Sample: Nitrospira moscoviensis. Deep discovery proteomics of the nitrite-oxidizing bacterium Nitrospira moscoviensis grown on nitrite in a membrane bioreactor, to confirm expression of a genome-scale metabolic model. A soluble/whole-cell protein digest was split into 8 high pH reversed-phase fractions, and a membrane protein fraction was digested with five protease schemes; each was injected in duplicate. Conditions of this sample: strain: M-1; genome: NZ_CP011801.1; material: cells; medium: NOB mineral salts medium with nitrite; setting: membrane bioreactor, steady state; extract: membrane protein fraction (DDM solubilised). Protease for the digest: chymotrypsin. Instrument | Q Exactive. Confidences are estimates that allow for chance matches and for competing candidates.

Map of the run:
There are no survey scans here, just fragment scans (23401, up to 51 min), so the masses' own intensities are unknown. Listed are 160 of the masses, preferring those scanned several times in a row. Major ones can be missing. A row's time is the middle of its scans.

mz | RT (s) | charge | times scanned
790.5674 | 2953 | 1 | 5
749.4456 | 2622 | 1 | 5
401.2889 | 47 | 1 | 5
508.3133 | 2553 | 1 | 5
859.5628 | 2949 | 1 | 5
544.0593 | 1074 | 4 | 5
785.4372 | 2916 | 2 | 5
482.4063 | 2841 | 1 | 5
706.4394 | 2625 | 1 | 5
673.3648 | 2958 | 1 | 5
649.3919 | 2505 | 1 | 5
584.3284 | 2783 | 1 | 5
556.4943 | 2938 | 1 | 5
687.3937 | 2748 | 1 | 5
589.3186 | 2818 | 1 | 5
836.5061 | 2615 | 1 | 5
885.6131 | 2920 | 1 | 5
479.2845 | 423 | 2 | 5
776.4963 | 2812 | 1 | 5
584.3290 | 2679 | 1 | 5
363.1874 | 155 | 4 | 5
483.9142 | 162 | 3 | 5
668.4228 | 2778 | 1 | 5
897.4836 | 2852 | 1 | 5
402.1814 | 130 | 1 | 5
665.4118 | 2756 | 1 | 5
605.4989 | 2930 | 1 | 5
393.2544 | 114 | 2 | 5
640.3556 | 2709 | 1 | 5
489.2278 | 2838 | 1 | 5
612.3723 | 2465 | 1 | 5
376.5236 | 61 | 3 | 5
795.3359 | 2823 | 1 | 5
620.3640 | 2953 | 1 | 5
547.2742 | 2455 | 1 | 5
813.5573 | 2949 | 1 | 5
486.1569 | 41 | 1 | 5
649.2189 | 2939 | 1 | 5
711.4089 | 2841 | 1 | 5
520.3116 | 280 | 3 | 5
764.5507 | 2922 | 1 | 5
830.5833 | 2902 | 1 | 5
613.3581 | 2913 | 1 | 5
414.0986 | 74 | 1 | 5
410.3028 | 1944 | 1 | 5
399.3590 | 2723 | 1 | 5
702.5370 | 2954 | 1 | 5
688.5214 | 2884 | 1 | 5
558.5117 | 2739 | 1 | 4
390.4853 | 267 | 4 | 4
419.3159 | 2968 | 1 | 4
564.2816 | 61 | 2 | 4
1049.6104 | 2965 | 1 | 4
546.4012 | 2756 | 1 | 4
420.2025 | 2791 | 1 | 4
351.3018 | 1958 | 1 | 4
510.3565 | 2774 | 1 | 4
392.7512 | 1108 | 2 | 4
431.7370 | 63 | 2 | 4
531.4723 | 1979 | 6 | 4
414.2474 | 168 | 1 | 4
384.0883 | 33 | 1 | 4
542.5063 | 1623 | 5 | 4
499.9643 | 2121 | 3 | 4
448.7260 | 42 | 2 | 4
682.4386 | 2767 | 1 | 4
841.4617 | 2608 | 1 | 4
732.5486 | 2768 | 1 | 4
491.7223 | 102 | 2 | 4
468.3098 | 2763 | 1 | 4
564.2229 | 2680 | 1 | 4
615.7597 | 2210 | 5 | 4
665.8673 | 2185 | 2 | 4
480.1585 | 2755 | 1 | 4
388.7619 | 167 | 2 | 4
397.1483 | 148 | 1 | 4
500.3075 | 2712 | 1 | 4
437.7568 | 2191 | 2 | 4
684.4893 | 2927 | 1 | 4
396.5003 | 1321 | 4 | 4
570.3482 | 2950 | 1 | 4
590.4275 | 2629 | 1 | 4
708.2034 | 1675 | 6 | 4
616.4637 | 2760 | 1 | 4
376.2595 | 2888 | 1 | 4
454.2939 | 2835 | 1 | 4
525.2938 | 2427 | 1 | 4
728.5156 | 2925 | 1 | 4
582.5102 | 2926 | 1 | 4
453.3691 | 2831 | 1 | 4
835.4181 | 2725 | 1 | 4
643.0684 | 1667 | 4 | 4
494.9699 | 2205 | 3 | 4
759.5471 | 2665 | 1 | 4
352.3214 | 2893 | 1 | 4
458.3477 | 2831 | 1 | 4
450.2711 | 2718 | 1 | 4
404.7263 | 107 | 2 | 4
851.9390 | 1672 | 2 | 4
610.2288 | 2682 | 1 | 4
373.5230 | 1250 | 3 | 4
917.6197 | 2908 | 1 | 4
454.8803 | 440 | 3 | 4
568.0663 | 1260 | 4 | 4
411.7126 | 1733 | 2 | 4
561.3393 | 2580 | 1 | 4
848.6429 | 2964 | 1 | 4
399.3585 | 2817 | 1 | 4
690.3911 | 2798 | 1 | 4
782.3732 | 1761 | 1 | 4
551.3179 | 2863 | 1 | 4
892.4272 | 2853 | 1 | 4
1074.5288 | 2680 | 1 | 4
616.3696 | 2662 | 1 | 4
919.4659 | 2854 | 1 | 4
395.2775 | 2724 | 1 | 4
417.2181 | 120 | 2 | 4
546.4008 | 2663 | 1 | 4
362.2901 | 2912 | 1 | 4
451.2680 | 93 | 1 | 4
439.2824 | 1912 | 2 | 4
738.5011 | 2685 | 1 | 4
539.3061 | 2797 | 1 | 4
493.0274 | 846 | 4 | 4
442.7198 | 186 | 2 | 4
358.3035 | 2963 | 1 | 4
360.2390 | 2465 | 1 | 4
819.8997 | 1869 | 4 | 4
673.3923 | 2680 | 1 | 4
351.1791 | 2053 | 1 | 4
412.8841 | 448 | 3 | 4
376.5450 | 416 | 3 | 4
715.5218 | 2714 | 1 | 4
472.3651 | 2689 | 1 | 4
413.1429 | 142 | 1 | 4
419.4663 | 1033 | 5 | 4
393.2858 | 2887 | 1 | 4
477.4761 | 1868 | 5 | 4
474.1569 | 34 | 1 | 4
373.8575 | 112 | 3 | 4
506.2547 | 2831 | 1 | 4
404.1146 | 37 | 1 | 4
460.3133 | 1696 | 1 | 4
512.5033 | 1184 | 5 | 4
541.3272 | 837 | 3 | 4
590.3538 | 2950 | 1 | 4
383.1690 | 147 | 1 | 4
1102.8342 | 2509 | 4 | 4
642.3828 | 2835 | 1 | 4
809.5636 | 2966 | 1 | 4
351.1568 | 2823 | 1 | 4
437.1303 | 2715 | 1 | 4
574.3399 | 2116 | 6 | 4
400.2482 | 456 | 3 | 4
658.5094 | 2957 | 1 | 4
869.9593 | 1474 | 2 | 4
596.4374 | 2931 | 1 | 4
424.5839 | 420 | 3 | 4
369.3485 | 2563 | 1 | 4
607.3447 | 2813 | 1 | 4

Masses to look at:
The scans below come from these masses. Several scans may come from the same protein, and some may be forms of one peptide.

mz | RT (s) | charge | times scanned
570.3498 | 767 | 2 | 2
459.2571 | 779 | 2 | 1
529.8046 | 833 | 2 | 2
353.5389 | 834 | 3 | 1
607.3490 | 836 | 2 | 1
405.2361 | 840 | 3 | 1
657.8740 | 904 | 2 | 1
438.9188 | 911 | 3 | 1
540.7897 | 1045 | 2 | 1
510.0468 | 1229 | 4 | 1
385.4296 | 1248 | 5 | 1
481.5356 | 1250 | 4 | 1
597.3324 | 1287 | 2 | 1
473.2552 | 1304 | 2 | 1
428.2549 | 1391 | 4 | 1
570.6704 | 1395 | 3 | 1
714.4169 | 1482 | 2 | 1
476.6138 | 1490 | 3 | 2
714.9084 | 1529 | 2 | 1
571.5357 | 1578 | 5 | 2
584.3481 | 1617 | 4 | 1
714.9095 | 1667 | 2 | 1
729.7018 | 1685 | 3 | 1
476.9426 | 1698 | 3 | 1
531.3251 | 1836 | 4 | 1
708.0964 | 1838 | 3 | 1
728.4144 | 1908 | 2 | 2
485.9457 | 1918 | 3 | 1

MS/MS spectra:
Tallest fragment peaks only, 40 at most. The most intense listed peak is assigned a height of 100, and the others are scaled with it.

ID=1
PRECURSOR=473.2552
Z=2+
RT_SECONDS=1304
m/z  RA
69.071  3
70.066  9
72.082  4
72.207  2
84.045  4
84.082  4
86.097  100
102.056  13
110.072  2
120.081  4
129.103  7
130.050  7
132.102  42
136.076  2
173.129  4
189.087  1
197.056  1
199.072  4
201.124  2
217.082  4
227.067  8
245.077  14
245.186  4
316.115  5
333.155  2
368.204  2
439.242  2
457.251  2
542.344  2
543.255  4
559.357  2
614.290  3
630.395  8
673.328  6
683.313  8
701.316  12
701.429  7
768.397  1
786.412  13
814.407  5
Putative peptide: (fo)-SEAARASIL [85%]; else something else [15%]
Protein: Chaperonin GroEL (groEL, A0A0K2G9S5)
Ions assigned: 84.045 imm. E-H2O, 86.097 imm. L/I, 102.056 imm. E, 132.102 y1+, 173.129 internal SI-CO, 201.124 internal SI, 217.082 a2+, 227.067 b2-H2O+, 245.077 b2+, 245.186 y2+, 316.115 b3+, 543.255 b5+, 559.357 y5+, 614.290 b6+, 630.395 y6+, 673.328 a7+, 683.313 b7-H2O+, 701.316 b7+, 701.429 y7+, 786.412 a8+, 814.407 b8+

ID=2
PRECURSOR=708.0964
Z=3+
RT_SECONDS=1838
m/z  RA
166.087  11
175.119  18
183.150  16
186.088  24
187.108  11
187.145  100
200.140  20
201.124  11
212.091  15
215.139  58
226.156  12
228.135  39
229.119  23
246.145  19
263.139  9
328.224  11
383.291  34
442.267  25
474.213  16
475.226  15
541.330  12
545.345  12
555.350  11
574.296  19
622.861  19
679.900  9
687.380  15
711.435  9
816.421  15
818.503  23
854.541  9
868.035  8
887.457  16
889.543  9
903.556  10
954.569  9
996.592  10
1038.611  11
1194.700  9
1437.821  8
Putative peptide: TIINIKGVDKRLVGQVAANL [90%]
Protein: Large ribosomal subunit protein uL6 (rplF, A0A0K2G9V7)
Ions assigned: 186.088 internal GQ, 187.145 a2+, 215.139 b2+, 228.135 y2-H2O+, 229.119 y2-NH3+, 246.145 y2+, 328.224 b3+, 442.267 b4+, 555.350 b5+, 818.503 b15++, 868.035 b16++, 903.556 b17++, 954.569 b9+

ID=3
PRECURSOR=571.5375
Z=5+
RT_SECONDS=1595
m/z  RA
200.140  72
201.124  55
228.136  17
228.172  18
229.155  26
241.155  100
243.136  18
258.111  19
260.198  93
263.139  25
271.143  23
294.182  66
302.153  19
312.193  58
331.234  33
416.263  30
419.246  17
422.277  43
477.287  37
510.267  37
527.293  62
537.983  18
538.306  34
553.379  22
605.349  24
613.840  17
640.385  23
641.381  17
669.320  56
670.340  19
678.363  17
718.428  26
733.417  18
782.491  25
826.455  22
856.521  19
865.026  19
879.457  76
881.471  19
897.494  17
Putative peptide: KGVNQLADAVKATLGPKGRNAILDKKF as its M+1 isotope [90%]
Protein: Chaperonin GroEL (groEL, A0A0K2G9S5)
Ions assigned: 258.111 internal ADA, 271.143 internal GVN, 294.182 y2+, 422.277 y3+, 510.267 b5-NH3+, 527.293 b5+, 640.385 b6+, 826.455 b8+, 856.521 y16-NH3++, 865.026 y16++, 879.457 b9-H2O+, 897.494 b9+

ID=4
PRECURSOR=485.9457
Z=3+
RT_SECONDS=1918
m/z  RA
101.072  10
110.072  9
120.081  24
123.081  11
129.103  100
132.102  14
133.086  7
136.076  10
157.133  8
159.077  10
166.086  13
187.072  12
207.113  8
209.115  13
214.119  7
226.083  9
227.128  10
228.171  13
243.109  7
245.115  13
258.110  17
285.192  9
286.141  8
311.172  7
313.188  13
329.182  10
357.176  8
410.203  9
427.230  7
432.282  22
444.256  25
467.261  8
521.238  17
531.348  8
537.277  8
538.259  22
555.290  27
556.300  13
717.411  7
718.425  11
Putative peptide: (fo)-KGVNQLADAVKATL [75%]; else K(fo)GVNQLADAVKATL [5%]; else something else [20%]
Too few site-determining ions to place the modification firmly.
Protein: Chaperonin GroEL (groEL, A0A0K2G9S5), if the peptide is right
Ions assigned (best match): 101.072 imm. Q, 129.103 a1+, 132.102 y1+, 159.077 internal AD-CO, 187.072 internal AD, 214.119 b2+, 228.171 internal VK, 243.109 internal NQ, 258.110 internal ADA, 285.192 a3+, 286.141 internal DAV, 313.188 b3+, 357.176 internal ADAV, 410.203 b4-NH3+, 427.230 b4+, 432.282 y4+, 531.348 y5+, 537.277 b5-H2O+, 538.259 b5-NH3+, 555.290 b5+, 717.411 y7+

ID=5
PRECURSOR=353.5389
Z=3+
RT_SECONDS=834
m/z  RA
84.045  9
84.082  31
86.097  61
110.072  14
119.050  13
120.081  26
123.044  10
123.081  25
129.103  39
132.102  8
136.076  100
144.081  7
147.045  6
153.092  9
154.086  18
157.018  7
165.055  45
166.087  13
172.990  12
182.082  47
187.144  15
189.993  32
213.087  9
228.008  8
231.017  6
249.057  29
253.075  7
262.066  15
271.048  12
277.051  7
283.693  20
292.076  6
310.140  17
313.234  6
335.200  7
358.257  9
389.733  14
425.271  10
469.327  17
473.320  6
Putative peptide: RAIKPPDVY [98%]
Protein: Large ribosomal subunit protein uL6 (rplF, A0A0K2G9V7)
Ions assigned: 84.082 imm. K-NH3, 86.097 imm. L/I, 136.076 imm. Y, 182.082 y1+, 283.693 b5++, 310.140 internal PPD, 313.234 a3+, 389.733 b7++, 469.327 b4+

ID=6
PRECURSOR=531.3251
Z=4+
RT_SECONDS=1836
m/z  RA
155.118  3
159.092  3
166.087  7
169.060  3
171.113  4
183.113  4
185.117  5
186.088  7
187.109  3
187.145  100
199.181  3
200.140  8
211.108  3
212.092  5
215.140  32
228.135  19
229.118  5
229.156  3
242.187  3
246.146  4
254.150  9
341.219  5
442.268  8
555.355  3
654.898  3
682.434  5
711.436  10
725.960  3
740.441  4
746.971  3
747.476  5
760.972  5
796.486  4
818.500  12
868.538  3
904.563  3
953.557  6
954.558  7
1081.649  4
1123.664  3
Same neutral mass as scan 2, at another charge and at about the same time. Recurring here: scan 2's b2+, b4+, b5+, b9+, b15++ and y2+.
Putative peptide: TIINIKGVDKRLVGQVAANL [90%]
Protein: Large ribosomal subunit protein uL6 (rplF, A0A0K2G9V7)
Ions assigned: 171.113 internal VA, 186.088 internal GQ, 187.145 a2+, 215.140 b2+, 228.135 y2-H2O+, 229.118 y2-NH3+, 242.187 internal IK, 246.146 y2+, 341.219 internal IIN, 442.268 b4+, 555.355 b5+, 725.960 b13++, 818.500 b15++, 954.558 b9+

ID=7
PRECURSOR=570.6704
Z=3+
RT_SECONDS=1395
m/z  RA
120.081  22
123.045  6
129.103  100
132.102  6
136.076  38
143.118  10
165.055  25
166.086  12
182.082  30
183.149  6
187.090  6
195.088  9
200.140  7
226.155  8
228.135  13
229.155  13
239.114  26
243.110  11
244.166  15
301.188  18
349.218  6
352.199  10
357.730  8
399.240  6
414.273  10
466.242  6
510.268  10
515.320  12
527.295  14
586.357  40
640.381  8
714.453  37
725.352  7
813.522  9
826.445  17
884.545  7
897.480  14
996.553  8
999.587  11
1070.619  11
Putative peptide: KGVNQLADAVKATLGPK [99%]
Protein: Chaperonin GroEL (groEL, A0A0K2G9S5)
Ions assigned: 129.103 y1-H2O+, 200.140 internal KA, 226.155 y2-H2O+, 243.110 internal NQ, 244.166 y2+, 301.188 y3+, 349.218 y7-NH3++, 357.730 y7++, 399.240 b4+, 414.273 y4+, 510.268 b5-NH3+, 515.320 y5+, 527.295 b5+, 586.357 y6+, 640.381 b6+, 714.453 y7+, 813.522 y8+, 826.445 b8+, 897.480 b9+, 996.553 b10+, 999.587 y10+, 1070.619 y11+

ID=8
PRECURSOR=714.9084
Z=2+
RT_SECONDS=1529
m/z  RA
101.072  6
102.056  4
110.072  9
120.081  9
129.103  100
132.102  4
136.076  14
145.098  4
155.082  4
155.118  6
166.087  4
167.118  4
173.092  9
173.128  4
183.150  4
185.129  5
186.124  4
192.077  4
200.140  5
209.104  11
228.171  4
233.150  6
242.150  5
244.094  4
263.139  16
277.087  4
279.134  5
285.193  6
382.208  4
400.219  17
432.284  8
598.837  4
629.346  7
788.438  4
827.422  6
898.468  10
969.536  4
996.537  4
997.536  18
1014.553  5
Putative peptide: KGVN(deam)QLADAVKATL [98%]
Protein: Chaperonin GroEL (groEL, A0A0K2G9S5)
Ions assigned: 101.072 imm. Q, 132.102 y1+, 186.124 b2+, 233.150 y2+, 285.193 b3+, 382.208 b4-H2O+, 400.219 b4+, 432.284 y4+, 598.837 b12++, 827.422 b8+, 898.468 b9+, 969.536 a10+, 997.536 b10+

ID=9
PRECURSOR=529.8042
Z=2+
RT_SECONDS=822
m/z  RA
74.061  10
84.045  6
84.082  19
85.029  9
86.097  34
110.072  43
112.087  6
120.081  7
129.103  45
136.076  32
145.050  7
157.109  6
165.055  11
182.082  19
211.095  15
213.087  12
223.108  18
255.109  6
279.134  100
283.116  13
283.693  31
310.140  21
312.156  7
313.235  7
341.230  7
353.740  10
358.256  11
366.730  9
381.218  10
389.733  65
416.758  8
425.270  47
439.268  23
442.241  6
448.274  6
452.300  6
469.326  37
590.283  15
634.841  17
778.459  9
The same neutral mass as scan 5, at another charge and at about the same time. Shared peaks include scan 5's b4+, b5++, b7++ and y1+.
Putative peptide: RAIKPPDVY [99%]
Protein: Large ribosomal subunit protein uL6 (rplF, A0A0K2G9V7)
Ions assigned: 84.082 imm. K-NH3, 86.097 imm. L/I, 112.087 imm. R-NH3, 136.076 imm. Y, 182.082 y1+, 283.693 b5++, 310.140 internal PPD, 312.156 internal PDV, 313.235 a3+, 341.230 b3+, 381.218 b7-NH3++, 389.733 b7++, 439.268 b8++, 452.300 b4-NH3+, 469.326 b4+, 590.283 y5+, 778.459 b7+

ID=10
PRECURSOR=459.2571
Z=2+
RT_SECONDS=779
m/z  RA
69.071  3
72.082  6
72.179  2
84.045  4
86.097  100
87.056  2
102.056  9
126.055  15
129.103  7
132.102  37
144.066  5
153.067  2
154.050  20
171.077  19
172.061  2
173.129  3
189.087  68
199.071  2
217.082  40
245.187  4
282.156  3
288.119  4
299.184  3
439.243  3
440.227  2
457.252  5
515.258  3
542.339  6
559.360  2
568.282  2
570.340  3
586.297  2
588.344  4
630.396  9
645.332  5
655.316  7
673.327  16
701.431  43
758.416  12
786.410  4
Compared with scan 1, this peptide measures about 28.00 Da lighter. Shared peaks include that scan's y1+, y2+, y5+, y6+ and y7+. Moved by the same mass: scan 1's b2+ to 217.082, b3+ to 288.119, b5+ to 515.258, b6+ to 586.297, b7+ to 673.327.
Putative peptide: SEAARASIL [99%]
Protein: Chaperonin GroEL (groEL, A0A0K2G9S5)
Ions assigned: 84.045 imm. E-H2O, 86.097 imm. L/I, 102.056 imm. E, 132.102 y1+, 189.087 a2+, 199.071 b2-H2O+, 217.082 b2+, 245.187 y2+, 288.119 b3+, 299.184 internal AAR, 515.258 b5+, 559.360 y5+, 568.282 b6-H2O+, 586.297 b6+, 630.396 y6+, 645.332 a7+, 655.316 b7-H2O+, 673.327 b7+, 701.431 y7+, 758.416 a8+, 786.410 b8+

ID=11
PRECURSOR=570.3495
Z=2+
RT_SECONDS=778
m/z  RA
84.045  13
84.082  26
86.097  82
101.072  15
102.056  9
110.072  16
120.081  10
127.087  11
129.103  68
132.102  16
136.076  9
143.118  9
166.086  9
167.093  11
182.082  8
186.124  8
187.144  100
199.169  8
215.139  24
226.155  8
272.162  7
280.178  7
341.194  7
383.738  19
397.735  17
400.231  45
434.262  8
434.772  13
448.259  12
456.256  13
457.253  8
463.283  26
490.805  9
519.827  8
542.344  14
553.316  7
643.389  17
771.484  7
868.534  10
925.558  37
Putative peptide: TLGPKGRNAIL [99%]
Protein: Chaperonin GroEL (groEL, A0A0K2G9S5)
Ions assigned: 84.082 imm. K-NH3, 86.097 imm. L/I, 132.102 y1+, 186.124 internal KG, 187.144 a2+, 215.139 b2+, 226.155 internal PK, 272.162 b3+, 434.772 y8++, 448.259 b9++, 463.283 y9++, 519.827 y10++, 643.389 y6+, 771.484 y7+, 868.534 y8+, 925.558 y9+

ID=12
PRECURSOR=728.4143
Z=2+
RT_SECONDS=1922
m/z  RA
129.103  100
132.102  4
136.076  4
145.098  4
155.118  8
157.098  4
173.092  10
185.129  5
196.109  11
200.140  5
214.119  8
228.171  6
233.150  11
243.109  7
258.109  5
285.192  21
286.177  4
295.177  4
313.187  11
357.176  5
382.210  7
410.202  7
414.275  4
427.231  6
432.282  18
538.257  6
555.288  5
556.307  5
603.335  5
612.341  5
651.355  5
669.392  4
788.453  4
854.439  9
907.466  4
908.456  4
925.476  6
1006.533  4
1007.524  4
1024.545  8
Against scan 8, this peptide measures about 27.01 Da heavier. Shared peaks include that scan's y1+, y2+ and y4+. Moved by the same mass, divided by the ion's charge: that scan's b4+ to 427.231, b8+ to 854.439, b9+ to 925.476, b10+ to 1024.545, b12++ to 612.341.
Putative peptide: (fo)-KGVNQLADAVKATL [85%]; else something else [15%]
Protein: Chaperonin GroEL (groEL, A0A0K2G9S5)
Ions assigned: 129.103 a1+, 132.102 y1+, 145.098 internal AT-CO, 157.098 b1+, 173.092 internal AT, 185.129 internal LA, 196.109 b2-H2O+, 200.140 internal KA, 214.119 b2+, 228.171 internal VK, 233.150 y2+, 243.109 internal NQ, 258.109 internal ADA, 285.192 a3+, 286.177 y3-H2O+, 295.177 b3-H2O+, 313.187 b3+, 357.176 internal ADAV, 410.202 b4-NH3+, 414.275 y4-H2O+, 427.231 b4+, 432.282 y4+, 555.288 b5+, 603.335 b12-H2O++, 612.341 b12++, 788.453 y8+, 854.439 b8+, 907.466 b9-H2O+, 908.456 b9-NH3+, 925.476 b9+, 1006.533 b10-H2O+, 1007.524 b10-NH3+, 1024.545 b10+

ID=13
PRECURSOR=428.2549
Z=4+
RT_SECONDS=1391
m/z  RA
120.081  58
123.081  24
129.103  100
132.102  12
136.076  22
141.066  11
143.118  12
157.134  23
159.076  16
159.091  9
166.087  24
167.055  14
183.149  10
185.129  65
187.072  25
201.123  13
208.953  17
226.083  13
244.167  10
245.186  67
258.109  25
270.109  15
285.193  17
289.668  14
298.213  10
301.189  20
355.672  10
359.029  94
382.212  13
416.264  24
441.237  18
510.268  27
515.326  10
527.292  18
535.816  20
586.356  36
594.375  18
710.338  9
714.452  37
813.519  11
The same neutral mass as scan 7, in a different charge state and at about the same time. The peaks in common include that scan's b5+, y2+, y3+, y5+, y6+, y7+ and y8+.
Putative peptide: KGVNQLADAVKATLGPK [99%]
Protein: Chaperonin GroEL (groEL, A0A0K2G9S5)
Ions assigned: 129.103 y1-H2O+, 244.167 y2+, 258.109 internal ADA, 285.193 b3+, 301.189 y3+, 382.212 b4-NH3+, 510.268 b5-NH3+, 515.326 y5+, 527.292 b5+, 535.816 y11++, 586.356 y6+, 714.452 y7+, 813.519 y8+

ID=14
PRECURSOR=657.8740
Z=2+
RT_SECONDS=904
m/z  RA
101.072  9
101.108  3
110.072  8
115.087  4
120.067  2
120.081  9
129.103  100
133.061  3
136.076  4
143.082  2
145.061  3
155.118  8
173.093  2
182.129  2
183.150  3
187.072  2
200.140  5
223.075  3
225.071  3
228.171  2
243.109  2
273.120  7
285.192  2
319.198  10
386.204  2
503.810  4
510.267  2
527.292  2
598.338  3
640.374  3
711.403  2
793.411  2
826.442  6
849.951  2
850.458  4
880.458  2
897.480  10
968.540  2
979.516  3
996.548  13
Relative to scan 7, the neutral mass is about 395.26 Da lighter. Recurring here: scan 7's b5+, b6+, b8+, b9+ and b10+. Moved by the same mass: that scan's y5+ to 120.067 (y1+ here), y7+ to 319.198 (y3+ here).
Putative peptide: KGVNQLADAVKAT [99%]
Protein: Chaperonin GroEL (groEL, A0A0K2G9S5)
Ions assigned: 101.072 imm. Q, 101.108 a1+, 120.067 y1+, 173.093 y2-H2O+, 285.192 b3+, 319.198 y3+, 510.267 b5-NH3+, 527.292 b5+, 598.338 b12++, 640.374 b6+, 826.442 b8+, 880.458 b9-NH3+, 897.480 b9+, 979.516 b10-NH3+, 996.548 b10+

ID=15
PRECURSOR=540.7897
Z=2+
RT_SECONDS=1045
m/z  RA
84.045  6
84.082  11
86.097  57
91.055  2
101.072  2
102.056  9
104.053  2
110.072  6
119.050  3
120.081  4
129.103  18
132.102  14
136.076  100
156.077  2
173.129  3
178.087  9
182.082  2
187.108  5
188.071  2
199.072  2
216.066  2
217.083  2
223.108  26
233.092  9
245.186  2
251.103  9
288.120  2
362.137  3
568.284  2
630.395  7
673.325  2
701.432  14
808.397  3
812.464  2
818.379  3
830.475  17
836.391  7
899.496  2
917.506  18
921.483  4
Compared with scan 10, the neutral mass is about 163.07 Da heavier. The peaks in common include that scan's y1+, y2+, y6+ and y7+. Shifted by that mass: that scan's b7+ to 836.391 (b8+ here).
Putative peptide: YSEAARASIL [99%]
Protein: Chaperonin GroEL (groEL, A0A0K2G9S5)
Ions assigned: 84.045 imm. E-H2O, 86.097 imm. L/I, 102.056 imm. E, 132.102 y1+, 136.076 imm. Y, 199.072 internal SE-H2O, 217.083 internal SE, 223.108 a2+, 233.092 b2-H2O+, 245.186 y2+, 251.103 b2+, 288.120 internal SEA, 362.137 b3-H2O+, 630.395 y6+, 701.432 y7+, 808.397 a8+, 812.464 y8-H2O+, 818.379 b8-H2O+, 830.475 y8+, 836.391 b8+, 899.496 y9-H2O+, 917.506 y9+

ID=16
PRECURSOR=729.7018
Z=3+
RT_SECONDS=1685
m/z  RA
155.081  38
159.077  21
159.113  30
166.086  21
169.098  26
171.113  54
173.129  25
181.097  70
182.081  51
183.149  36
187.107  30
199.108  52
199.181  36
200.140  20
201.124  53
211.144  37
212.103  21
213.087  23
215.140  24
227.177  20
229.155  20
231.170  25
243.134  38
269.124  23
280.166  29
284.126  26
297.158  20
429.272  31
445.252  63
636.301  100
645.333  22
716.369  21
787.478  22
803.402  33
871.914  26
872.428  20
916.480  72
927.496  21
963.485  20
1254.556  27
Putative peptide: unassigned

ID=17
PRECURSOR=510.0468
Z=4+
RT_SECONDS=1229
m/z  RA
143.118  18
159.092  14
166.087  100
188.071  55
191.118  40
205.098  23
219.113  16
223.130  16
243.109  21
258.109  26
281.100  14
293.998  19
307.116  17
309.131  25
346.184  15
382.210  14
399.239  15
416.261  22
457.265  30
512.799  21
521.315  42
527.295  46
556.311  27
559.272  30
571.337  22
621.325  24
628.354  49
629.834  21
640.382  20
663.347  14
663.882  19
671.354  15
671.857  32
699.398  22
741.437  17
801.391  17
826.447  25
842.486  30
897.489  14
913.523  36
Compared with scan 13, this peptide measures about 327.17 Da heavier. The peaks in common include that scan's b5+. Shifted by that mass, divided by the ion's charge: that scan's y2+ to 571.337 (y5+ here), y3+ to 628.354 (y6+ here), y5+ to 842.486 (y8+ here), y6+ to 913.523 (y9+ here), y11++ to 699.398 (y14++ here).
Putative peptide: KGVNQLADAVKATLGPKGRN [99%]
Protein: Chaperonin GroEL (groEL, A0A0K2G9S5)
Ions assigned: 191.118 y5+++, 243.109 internal NQ, 258.109 internal ADA, 346.184 y3+, 382.210 b4-NH3+, 399.239 b4+, 457.265 y9++, 512.799 y10-NH3++, 521.315 y10++, 527.295 b5+, 571.337 y5+, 628.354 y6+, 640.382 b6+, 663.882 y13++, 699.398 y14++, 741.437 y7+, 826.447 b8+, 842.486 y8+, 897.489 b9+, 913.523 y9+

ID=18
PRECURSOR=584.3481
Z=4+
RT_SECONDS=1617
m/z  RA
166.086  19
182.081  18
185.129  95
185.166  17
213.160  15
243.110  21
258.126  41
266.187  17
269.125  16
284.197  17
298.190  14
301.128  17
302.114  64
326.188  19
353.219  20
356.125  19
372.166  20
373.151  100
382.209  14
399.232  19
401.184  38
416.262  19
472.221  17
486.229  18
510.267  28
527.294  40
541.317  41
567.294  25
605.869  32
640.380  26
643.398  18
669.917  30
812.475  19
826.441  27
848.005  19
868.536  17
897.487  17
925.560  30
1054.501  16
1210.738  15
Relative to scan 17, this peptide measures about 297.21 Da heavier. Shared peaks include that scan's b4+, b5+, b6+, b8+ and b9+. Shifted by that mass, divided by the ion's charge: that scan's y3+ to 643.398 (y6+ here), y5+ to 868.536 (y8+ here), y6+ to 925.560 (y9+ here), y9+ to 1210.738 (y12+ here), y9++ to 605.869 (y12++ here).
Putative peptide: KGVNQLADAVKATLGPKGRNAIL [99%]
Protein: Chaperonin GroEL (groEL, A0A0K2G9S5)
Ions assigned: 382.209 b4-NH3+, 399.232 b4+, 510.267 b5-NH3+, 527.294 b5+, 605.869 y12++, 640.380 b6+, 643.398 y6+, 669.917 y13++, 812.475 y16++, 826.441 b8+, 848.005 y17++, 868.536 y8+, 897.487 b9+, 925.560 y9+, 1210.738 y12+

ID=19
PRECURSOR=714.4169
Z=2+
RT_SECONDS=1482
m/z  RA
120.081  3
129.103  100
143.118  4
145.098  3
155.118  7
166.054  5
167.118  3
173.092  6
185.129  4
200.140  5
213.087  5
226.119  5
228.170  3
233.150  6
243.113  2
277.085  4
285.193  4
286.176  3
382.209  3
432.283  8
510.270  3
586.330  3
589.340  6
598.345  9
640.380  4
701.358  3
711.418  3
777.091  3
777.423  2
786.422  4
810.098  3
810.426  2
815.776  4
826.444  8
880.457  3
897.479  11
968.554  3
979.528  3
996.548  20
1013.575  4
Compared with scan 8, the neutral mass is about 0.98 Da lighter. Recurring here: scan 8's b3+, y2+ and y4+. Shifted by that mass, divided by the ion's charge: scan 8's b8+ to 826.444, b9+ to 897.479, b10+ to 996.548, b12++ to 598.345.
Putative peptide: KGVNQLADAVKATL [99%]
Protein: Chaperonin GroEL (groEL, A0A0K2G9S5)
Ions assigned: 233.150 y2+, 285.193 b3+, 286.176 y3-H2O+, 382.209 b4-NH3+, 432.283 y4+, 510.270 b5-NH3+, 589.340 b12-H2O++, 598.345 b12++, 640.380 b6+, 711.418 b7+, 826.444 b8+, 880.457 b9-NH3+, 897.479 b9+, 968.554 a10+, 979.528 b10-NH3+, 996.548 b10+

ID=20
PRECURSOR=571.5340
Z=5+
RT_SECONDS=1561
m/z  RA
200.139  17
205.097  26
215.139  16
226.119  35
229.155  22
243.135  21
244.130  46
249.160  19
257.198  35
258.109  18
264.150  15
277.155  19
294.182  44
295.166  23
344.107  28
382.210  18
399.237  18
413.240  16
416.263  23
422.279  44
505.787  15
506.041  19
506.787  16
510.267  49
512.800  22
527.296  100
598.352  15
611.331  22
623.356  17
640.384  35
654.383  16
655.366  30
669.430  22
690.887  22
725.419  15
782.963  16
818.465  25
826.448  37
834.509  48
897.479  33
Relative to scan 18, this peptide measures about 519.27 Da heavier. Shared peaks include scan 18's b4+, b5+, b6+, b8+ and b9+.
Putative peptide: KGVNQLADAVKATLGPKGRN(deam)AILDKKF [85%]; else something else [15%]
Protein: Chaperonin GroEL (groEL, A0A0K2G9S5)
Ions assigned: 200.139 internal KA, 215.139 internal TL, 244.130 internal DK, 257.198 a3+, 258.109 internal ADA, 264.150 b5++, 277.155 y2-NH3+, 294.182 y2+, 382.210 b4-NH3+, 399.237 b4+, 413.240 internal N(deam)AIL, 422.279 y3+, 510.267 b5-NH3+, 527.296 b5+, 598.352 b12++, 623.356 b6-NH3+, 640.384 b6+, 725.419 b15-NH3++, 826.448 b8+, 834.509 y7+, 897.479 b9+

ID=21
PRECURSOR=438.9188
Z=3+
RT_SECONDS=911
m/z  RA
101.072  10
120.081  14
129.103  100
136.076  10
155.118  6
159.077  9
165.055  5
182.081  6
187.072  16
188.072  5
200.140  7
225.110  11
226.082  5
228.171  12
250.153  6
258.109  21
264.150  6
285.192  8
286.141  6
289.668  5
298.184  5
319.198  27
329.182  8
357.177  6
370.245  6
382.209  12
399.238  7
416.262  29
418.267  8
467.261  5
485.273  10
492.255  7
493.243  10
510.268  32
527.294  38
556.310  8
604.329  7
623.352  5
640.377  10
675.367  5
The same neutral mass as scan 14, at another charge and at about the same time. Recurring here: scan 14's b3+, b5+, b6+ and y3+.
Putative peptide: KGVNQLADAVKAT [99%]
Protein: Chaperonin GroEL (groEL, A0A0K2G9S5)
Ions assigned: 101.072 imm. Q, 258.109 internal ADA, 264.150 b5++, 285.192 b3+, 286.141 internal DAV, 319.198 y3+, 329.182 y7-H2O++, 357.177 internal ADAV, 370.245 internal AVKA, 382.209 b4-NH3+, 399.238 b4+, 418.267 y4+, 510.268 b5-NH3+, 527.294 b5+, 556.310 y11-H2O++, 604.329 y6+, 623.352 b6-NH3+, 640.377 b6+, 675.367 y7+

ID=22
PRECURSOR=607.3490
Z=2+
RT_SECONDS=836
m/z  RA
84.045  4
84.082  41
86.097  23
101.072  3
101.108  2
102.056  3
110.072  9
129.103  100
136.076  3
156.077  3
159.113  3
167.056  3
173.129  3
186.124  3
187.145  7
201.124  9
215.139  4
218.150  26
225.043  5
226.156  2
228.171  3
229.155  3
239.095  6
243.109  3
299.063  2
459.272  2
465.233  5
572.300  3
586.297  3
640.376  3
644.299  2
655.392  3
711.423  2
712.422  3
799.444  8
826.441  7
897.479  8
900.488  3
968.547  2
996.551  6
Compared with scan 14, the neutral mass is about 101.05 Da lighter. Shared peaks include scan 14's b6+, b8+, b9+ and b10+. Shifted by that mass: that scan's y3+ to 218.150 (y2+ here).
Putative peptide: KGVNQLADAVKA [99%]
Protein: Chaperonin GroEL (groEL, A0A0K2G9S5)
Ions assigned: 84.045 imm. Q-NH3, 84.082 imm. K-NH3, 86.097 imm. L/I, 101.072 imm. Q, 101.108 a1+, 186.124 b2+, 201.124 y2-NH3+, 218.150 y2+, 640.376 b6+, 711.423 b7+, 826.441 b8+, 897.479 b9+, 996.551 b10+

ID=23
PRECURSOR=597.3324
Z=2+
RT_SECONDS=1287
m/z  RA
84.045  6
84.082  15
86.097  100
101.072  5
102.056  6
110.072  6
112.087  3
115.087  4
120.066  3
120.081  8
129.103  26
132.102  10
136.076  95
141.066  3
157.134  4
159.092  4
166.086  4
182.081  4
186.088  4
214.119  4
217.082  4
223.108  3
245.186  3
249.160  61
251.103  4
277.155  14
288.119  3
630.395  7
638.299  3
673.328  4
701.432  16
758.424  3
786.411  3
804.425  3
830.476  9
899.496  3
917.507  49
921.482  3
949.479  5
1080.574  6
Compared with scan 15, this peptide measures about 113.09 Da heavier. The peaks in common include scan 15's y1+, y2+, y6+, y7+, y8+ and y9+. Moved by the same mass: scan 15's b8+ to 949.479 (b9+ here).
Putative peptide: LYSEAARASIL [99%]
Protein: Chaperonin GroEL (groEL, A0A0K2G9S5)
Ions assigned: 84.045 imm. E-H2O, 86.097 imm. L/I, 102.056 imm. E, 112.087 imm. R-NH3, 132.102 y1+, 136.076 imm. Y, 217.082 internal SE, 223.108 internal YS-CO, 245.186 y2+, 249.160 a2+, 251.103 internal YS, 277.155 b2+, 288.119 internal SEA, 630.395 y6+, 701.432 y7+, 830.476 y8+, 899.496 y9-H2O+, 917.507 y9+, 921.482 a9+, 949.479 b9+, 1080.574 y10+

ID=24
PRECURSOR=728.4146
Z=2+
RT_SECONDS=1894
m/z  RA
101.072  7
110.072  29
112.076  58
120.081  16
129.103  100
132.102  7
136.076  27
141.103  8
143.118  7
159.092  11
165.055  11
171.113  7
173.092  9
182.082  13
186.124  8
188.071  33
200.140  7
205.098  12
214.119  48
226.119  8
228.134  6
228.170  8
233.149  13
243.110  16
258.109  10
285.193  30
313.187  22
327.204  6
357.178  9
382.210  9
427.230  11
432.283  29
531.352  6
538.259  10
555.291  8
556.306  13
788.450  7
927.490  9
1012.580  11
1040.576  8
The same precursor as scan 12 and at about the same time. A modification may sit on another residue here, which would move the fragments between the two sites. Shared peaks include that scan's b2+, b3+, b4+, b5+, y1+, y2+, y4+ and y8+.
Putative peptide: K(fo)GVNQLADAVKATL [70%]; else (fo)-KGVNQLADAVKATL [5%]; else something else [25%]
Too few site-determining ions to place the modification firmly.
Protein: Chaperonin GroEL (groEL, A0A0K2G9S5), if the peptide is right
Ions assigned (best match): 101.072 imm. Q, 129.103 a1+, 132.102 y1+, 143.118 internal AV-CO, 171.113 internal AV, 173.092 internal AT, 186.124 a2+, 200.140 internal KA, 214.119 b2+, 228.170 internal VK, 233.149 y2+, 243.110 internal NQ, 258.109 internal ADA, 285.193 a3+, 313.187 b3+, 357.178 internal ADAV, 427.230 b4+, 432.283 y4+, 531.352 y5+, 538.259 b5-NH3+, 555.291 b5+, 788.450 y8+

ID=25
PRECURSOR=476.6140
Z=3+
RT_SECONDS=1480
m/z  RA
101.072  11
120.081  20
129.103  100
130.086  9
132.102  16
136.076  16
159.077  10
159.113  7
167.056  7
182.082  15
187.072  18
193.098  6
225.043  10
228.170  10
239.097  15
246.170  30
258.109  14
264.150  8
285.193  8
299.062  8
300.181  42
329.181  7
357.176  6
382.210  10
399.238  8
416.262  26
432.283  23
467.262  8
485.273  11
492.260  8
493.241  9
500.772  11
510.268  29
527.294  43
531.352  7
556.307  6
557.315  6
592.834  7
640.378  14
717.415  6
Same neutral mass as scan 19, in a different charge state and at about the same time. Recurring here: that scan's b3+, b6+ and y4+.
Putative peptide: KGVNQLADAVKATL [99%]
Protein: Chaperonin GroEL (groEL, A0A0K2G9S5)
Ions assigned: 101.072 imm. Q, 132.102 y1+, 258.109 internal ADA, 264.150 b5++, 285.193 b3+, 357.176 internal ADAV, 382.210 b4-NH3+, 399.238 b4+, 432.283 y4+, 510.268 b5-NH3+, 527.294 b5+, 531.352 y5+, 640.378 b6+, 717.415 y7+

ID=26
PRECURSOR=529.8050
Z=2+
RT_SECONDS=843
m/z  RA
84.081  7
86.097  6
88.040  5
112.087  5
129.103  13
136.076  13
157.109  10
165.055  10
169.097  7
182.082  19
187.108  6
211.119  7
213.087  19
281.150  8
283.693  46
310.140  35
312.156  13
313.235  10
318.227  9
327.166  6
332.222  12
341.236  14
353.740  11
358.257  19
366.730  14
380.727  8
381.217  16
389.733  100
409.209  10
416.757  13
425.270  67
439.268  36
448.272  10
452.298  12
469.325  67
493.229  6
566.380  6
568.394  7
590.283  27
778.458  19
Same neutral mass as scan 5, in a different charge state and at about the same time. The peaks in common include that scan's b4+, b5++, b7++ and y1+.
Putative peptide: RAIKPPDVY [99%]
Protein: Large ribosomal subunit protein uL6 (rplF, A0A0K2G9V7)
Ions assigned: 84.081 imm. K-NH3, 86.097 imm. L/I, 88.040 imm. D, 112.087 imm. R-NH3, 136.076 imm. Y, 182.082 y1+, 211.119 b2-NH3+, 213.087 internal PD, 281.150 y2+, 283.693 b5++, 310.140 internal PPD, 312.156 internal PDV, 313.235 a3+, 332.222 b6++, 380.727 b7-H2O++, 381.217 b7-NH3++, 389.733 b7++, 409.209 internal PPDV, 439.268 b8++, 452.298 b4-NH3+, 469.325 b4+, 493.229 y4+, 566.380 b5+, 590.283 y5+, 778.458 b7+

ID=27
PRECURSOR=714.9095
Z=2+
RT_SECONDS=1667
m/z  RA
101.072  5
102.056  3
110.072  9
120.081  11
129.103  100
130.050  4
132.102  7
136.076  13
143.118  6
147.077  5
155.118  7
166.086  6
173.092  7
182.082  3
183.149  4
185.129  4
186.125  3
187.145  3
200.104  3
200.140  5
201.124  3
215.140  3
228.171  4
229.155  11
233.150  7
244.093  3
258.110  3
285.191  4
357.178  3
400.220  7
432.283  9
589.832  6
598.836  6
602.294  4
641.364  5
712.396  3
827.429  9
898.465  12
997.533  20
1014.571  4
Same precursor as scan 8, but 2 min later. The peaks in common include scan 8's b4+, b8+, b9+, b10+, b12++, y1+, y2+ and y4+.
Putative peptide: KGVN(deam)QLADAVKATL [98%]
Protein: Chaperonin GroEL (groEL, A0A0K2G9S5)
Ions assigned: 101.072 imm. Q, 132.102 y1+, 186.125 b2+, 215.140 y2-H2O+, 233.150 y2+, 258.110 internal ADA, 285.191 b3+, 357.178 internal N(deam)QL, 400.220 b4+, 432.283 y4+, 589.832 b12-H2O++, 598.836 b12++, 641.364 b6+, 712.396 b7+, 827.429 b8+, 898.465 b9+, 997.533 b10+

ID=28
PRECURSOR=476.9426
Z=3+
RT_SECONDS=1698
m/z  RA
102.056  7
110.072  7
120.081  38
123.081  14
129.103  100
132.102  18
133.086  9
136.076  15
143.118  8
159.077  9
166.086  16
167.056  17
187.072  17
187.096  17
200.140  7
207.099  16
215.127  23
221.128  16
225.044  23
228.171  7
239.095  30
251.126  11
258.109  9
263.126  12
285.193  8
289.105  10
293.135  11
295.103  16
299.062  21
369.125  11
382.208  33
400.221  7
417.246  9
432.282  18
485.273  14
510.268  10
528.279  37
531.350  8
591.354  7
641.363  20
The same neutral mass as scan 27, in a different charge state. Recurring here: that scan's b3+, b4+, b6+, y1+ and y4+.
Putative peptide: KGVN(deam)QLADAVKATL [95%]
Protein: Chaperonin GroEL (groEL, A0A0K2G9S5)
Ions assigned: 132.102 y1+, 258.109 internal ADA, 285.193 b3+, 382.208 b4-H2O+, 400.221 b4+, 432.282 y4+, 510.268 b5-H2O+, 528.279 b5+, 531.350 y5+, 641.363 b6+

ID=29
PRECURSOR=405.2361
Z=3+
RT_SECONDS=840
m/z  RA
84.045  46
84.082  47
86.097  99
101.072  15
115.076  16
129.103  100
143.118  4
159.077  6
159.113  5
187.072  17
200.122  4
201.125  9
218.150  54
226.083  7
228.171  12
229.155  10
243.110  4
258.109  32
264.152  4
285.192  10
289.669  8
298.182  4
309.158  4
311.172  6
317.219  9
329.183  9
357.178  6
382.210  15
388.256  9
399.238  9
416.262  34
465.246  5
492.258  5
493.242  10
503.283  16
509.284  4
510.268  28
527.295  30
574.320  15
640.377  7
Relative to scan 14, this peptide measures about 101.05 Da lighter. The peaks in common include that scan's b3+, b5+ and b6+. Shifted by that mass: that scan's y3+ to 218.150 (y2+ here).
Putative peptide: KGVNQLADAVKA [99%]
Protein: Chaperonin GroEL (groEL, A0A0K2G9S5)
Ions assigned: 84.045 imm. Q-NH3, 84.082 imm. K-NH3, 86.097 imm. L/I, 101.072 imm. Q, 159.077 internal AD-CO, 159.113 y3++, 187.072 internal AD, 200.122 b4++, 201.125 y2-NH3+, 218.150 y2+, 228.171 internal VK, 243.110 internal NQ, 258.109 internal ADA, 264.152 b5++, 285.192 b3+, 317.219 y3+, 357.178 internal ADAV, 382.210 b4-NH3+, 388.256 y4+, 399.238 b4+, 503.283 y5+, 509.284 b5-H2O+, 510.268 b5-NH3+, 527.295 b5+, 574.320 y6+, 640.377 b6+

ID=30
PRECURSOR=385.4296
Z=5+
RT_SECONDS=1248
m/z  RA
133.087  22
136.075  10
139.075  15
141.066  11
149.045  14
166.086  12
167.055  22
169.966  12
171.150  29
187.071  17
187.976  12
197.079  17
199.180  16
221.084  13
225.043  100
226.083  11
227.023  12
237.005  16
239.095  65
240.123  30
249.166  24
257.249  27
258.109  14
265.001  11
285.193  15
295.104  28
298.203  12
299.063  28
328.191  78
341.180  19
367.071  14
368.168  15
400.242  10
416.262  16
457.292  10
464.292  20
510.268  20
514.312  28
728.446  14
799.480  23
Compared with scan 17, the neutral mass is about 114.05 Da lighter. Shifted by that mass: that scan's b4+ to 285.193 (b3+ here), y5+ to 457.292 (y4+ here), y6+ to 514.312 (y5+ here), y8+ to 728.446 (y7+ here), y9+ to 799.480 (y8+ here).
Putative peptide: KGVNQLADAVKATLGPKGR [90%]
Protein: Chaperonin GroEL (groEL, A0A0K2G9S5)
Ions assigned: 285.193 b3+, 400.242 y8++, 457.292 y4+, 464.292 y9++, 510.268 b5-NH3+, 514.312 y5+, 728.446 y7+, 799.480 y8+

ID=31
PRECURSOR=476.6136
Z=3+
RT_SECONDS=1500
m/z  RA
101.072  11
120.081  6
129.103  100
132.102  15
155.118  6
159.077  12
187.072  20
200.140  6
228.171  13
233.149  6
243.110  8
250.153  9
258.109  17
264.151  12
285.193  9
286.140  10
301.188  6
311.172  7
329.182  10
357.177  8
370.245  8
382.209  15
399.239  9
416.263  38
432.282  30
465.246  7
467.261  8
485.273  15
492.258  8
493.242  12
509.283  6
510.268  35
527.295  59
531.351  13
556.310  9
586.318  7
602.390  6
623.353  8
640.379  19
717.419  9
The same neutral mass as scan 19, at another charge and at about the same time. Shared peaks include that scan's b3+, b6+, y2+ and y4+.
Putative peptide: KGVNQLADAVKATL [99%]
Protein: Chaperonin GroEL (groEL, A0A0K2G9S5)
Ions assigned: 101.072 imm. Q, 132.102 y1+, 159.077 internal AD-CO, 187.072 internal AD, 200.140 internal KA, 228.171 internal VK, 233.149 y2+, 243.110 internal NQ, 258.109 internal ADA, 264.151 b5++, 285.193 b3+, 286.140 internal DAV, 301.188 internal KAT, 357.177 internal ADAV, 370.245 internal AVKA, 382.209 b4-NH3+, 399.239 b4+, 432.282 y4+, 509.283 b5-H2O+, 510.268 b5-NH3+, 527.295 b5+, 531.351 y5+, 602.390 y6+, 623.353 b6-NH3+, 640.379 b6+, 717.419 y7+

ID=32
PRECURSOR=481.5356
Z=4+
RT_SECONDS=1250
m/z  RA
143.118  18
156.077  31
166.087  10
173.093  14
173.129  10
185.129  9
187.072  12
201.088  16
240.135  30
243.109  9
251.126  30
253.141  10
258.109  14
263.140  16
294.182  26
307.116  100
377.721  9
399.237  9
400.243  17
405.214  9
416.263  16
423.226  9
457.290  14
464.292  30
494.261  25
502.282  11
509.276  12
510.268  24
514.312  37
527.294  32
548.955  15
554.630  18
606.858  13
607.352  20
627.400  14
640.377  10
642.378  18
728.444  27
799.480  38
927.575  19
Same neutral mass as scan 30, at another charge and at about the same time. Shared peaks include scan 30's y4+, y5+, y7+, y8+, y8++ and y9++.
Putative peptide: KGVNQLADAVKATLGPKGR [99%]
Protein: Chaperonin GroEL (groEL, A0A0K2G9S5)
Ions assigned: 173.093 internal AT, 185.129 internal LA, 187.072 internal AD, 243.109 internal NQ, 258.109 internal ADA, 399.237 b4+, 400.243 y8++, 405.214 b8-NH3++, 457.290 y4+, 464.292 y9++, 510.268 b5-NH3+, 514.312 y5+, 527.294 b5+, 606.858 y12++, 627.400 y6+, 640.377 b6+, 642.378 y13++, 728.444 y7+, 799.480 y8+, 927.575 y9+

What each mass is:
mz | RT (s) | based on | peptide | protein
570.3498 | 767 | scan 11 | TLGPKGRNAIL | groEL
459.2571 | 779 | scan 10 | SEAARASIL | groEL
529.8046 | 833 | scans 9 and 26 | RAIKPPDVY | rplF
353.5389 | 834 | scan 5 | RAIKPPDVY | rplF
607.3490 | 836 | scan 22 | KGVNQLADAVKA | groEL
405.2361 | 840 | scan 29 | KGVNQLADAVKA | groEL
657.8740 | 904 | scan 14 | KGVNQLADAVKAT | groEL
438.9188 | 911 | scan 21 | KGVNQLADAVKAT | groEL
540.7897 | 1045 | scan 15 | YSEAARASIL | groEL
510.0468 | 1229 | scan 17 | KGVNQLADAVKATLGPKGRN | groEL
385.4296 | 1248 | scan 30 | KGVNQLADAVKATLGPKGR | groEL
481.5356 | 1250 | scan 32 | KGVNQLADAVKATLGPKGR | groEL
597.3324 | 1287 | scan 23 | LYSEAARASIL | groEL
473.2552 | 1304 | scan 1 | (fo)-SEAARASIL | groEL
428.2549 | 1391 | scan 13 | KGVNQLADAVKATLGPK | groEL
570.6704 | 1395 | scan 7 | KGVNQLADAVKATLGPK | groEL
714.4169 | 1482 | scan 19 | KGVNQLADAVKATL | groEL
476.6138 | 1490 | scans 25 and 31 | KGVNQLADAVKATL | groEL
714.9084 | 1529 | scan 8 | KGVN(deam)QLADAVKATL | groEL
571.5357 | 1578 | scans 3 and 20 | KGVNQLADAVKATLGPKGRNAILDKKF as its M+1 isotope | groEL
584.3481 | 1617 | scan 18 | KGVNQLADAVKATLGPKGRNAIL | groEL
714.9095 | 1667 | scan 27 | KGVN(deam)QLADAVKATL | groEL
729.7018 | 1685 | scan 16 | not assigned | -
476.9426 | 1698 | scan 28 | KGVN(deam)QLADAVKATL | groEL
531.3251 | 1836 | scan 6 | TIINIKGVDKRLVGQVAANL | rplF
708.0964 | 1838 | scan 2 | TIINIKGVDKRLVGQVAANL | rplF
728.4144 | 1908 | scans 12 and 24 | (fo)-KGVNQLADAVKATL | groEL
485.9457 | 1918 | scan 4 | (fo)-KGVNQLADAVKATL (uncertain) | groEL, if the peptide is right

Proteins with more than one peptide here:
- Scans 1, 3, 7, 8, 10, 11, 12, 13, 14, 15, 17, 18, 19, 20, 21, 22, 23, 25, 27, 28, 29, 30, 31 and 32: 12 peptides of Chaperonin GroEL (groEL, A0A0K2G9S5). These scans cover residues 6-43 of its 545 residues. Scans 4 and 24 may belong here too.
- Scans 2, 5, 6, 9 and 26: 2 peptides of Large ribosomal subunit protein uL6 (rplF, A0A0K2G9V7). These scans cover residues 129-157 of its 178 residues.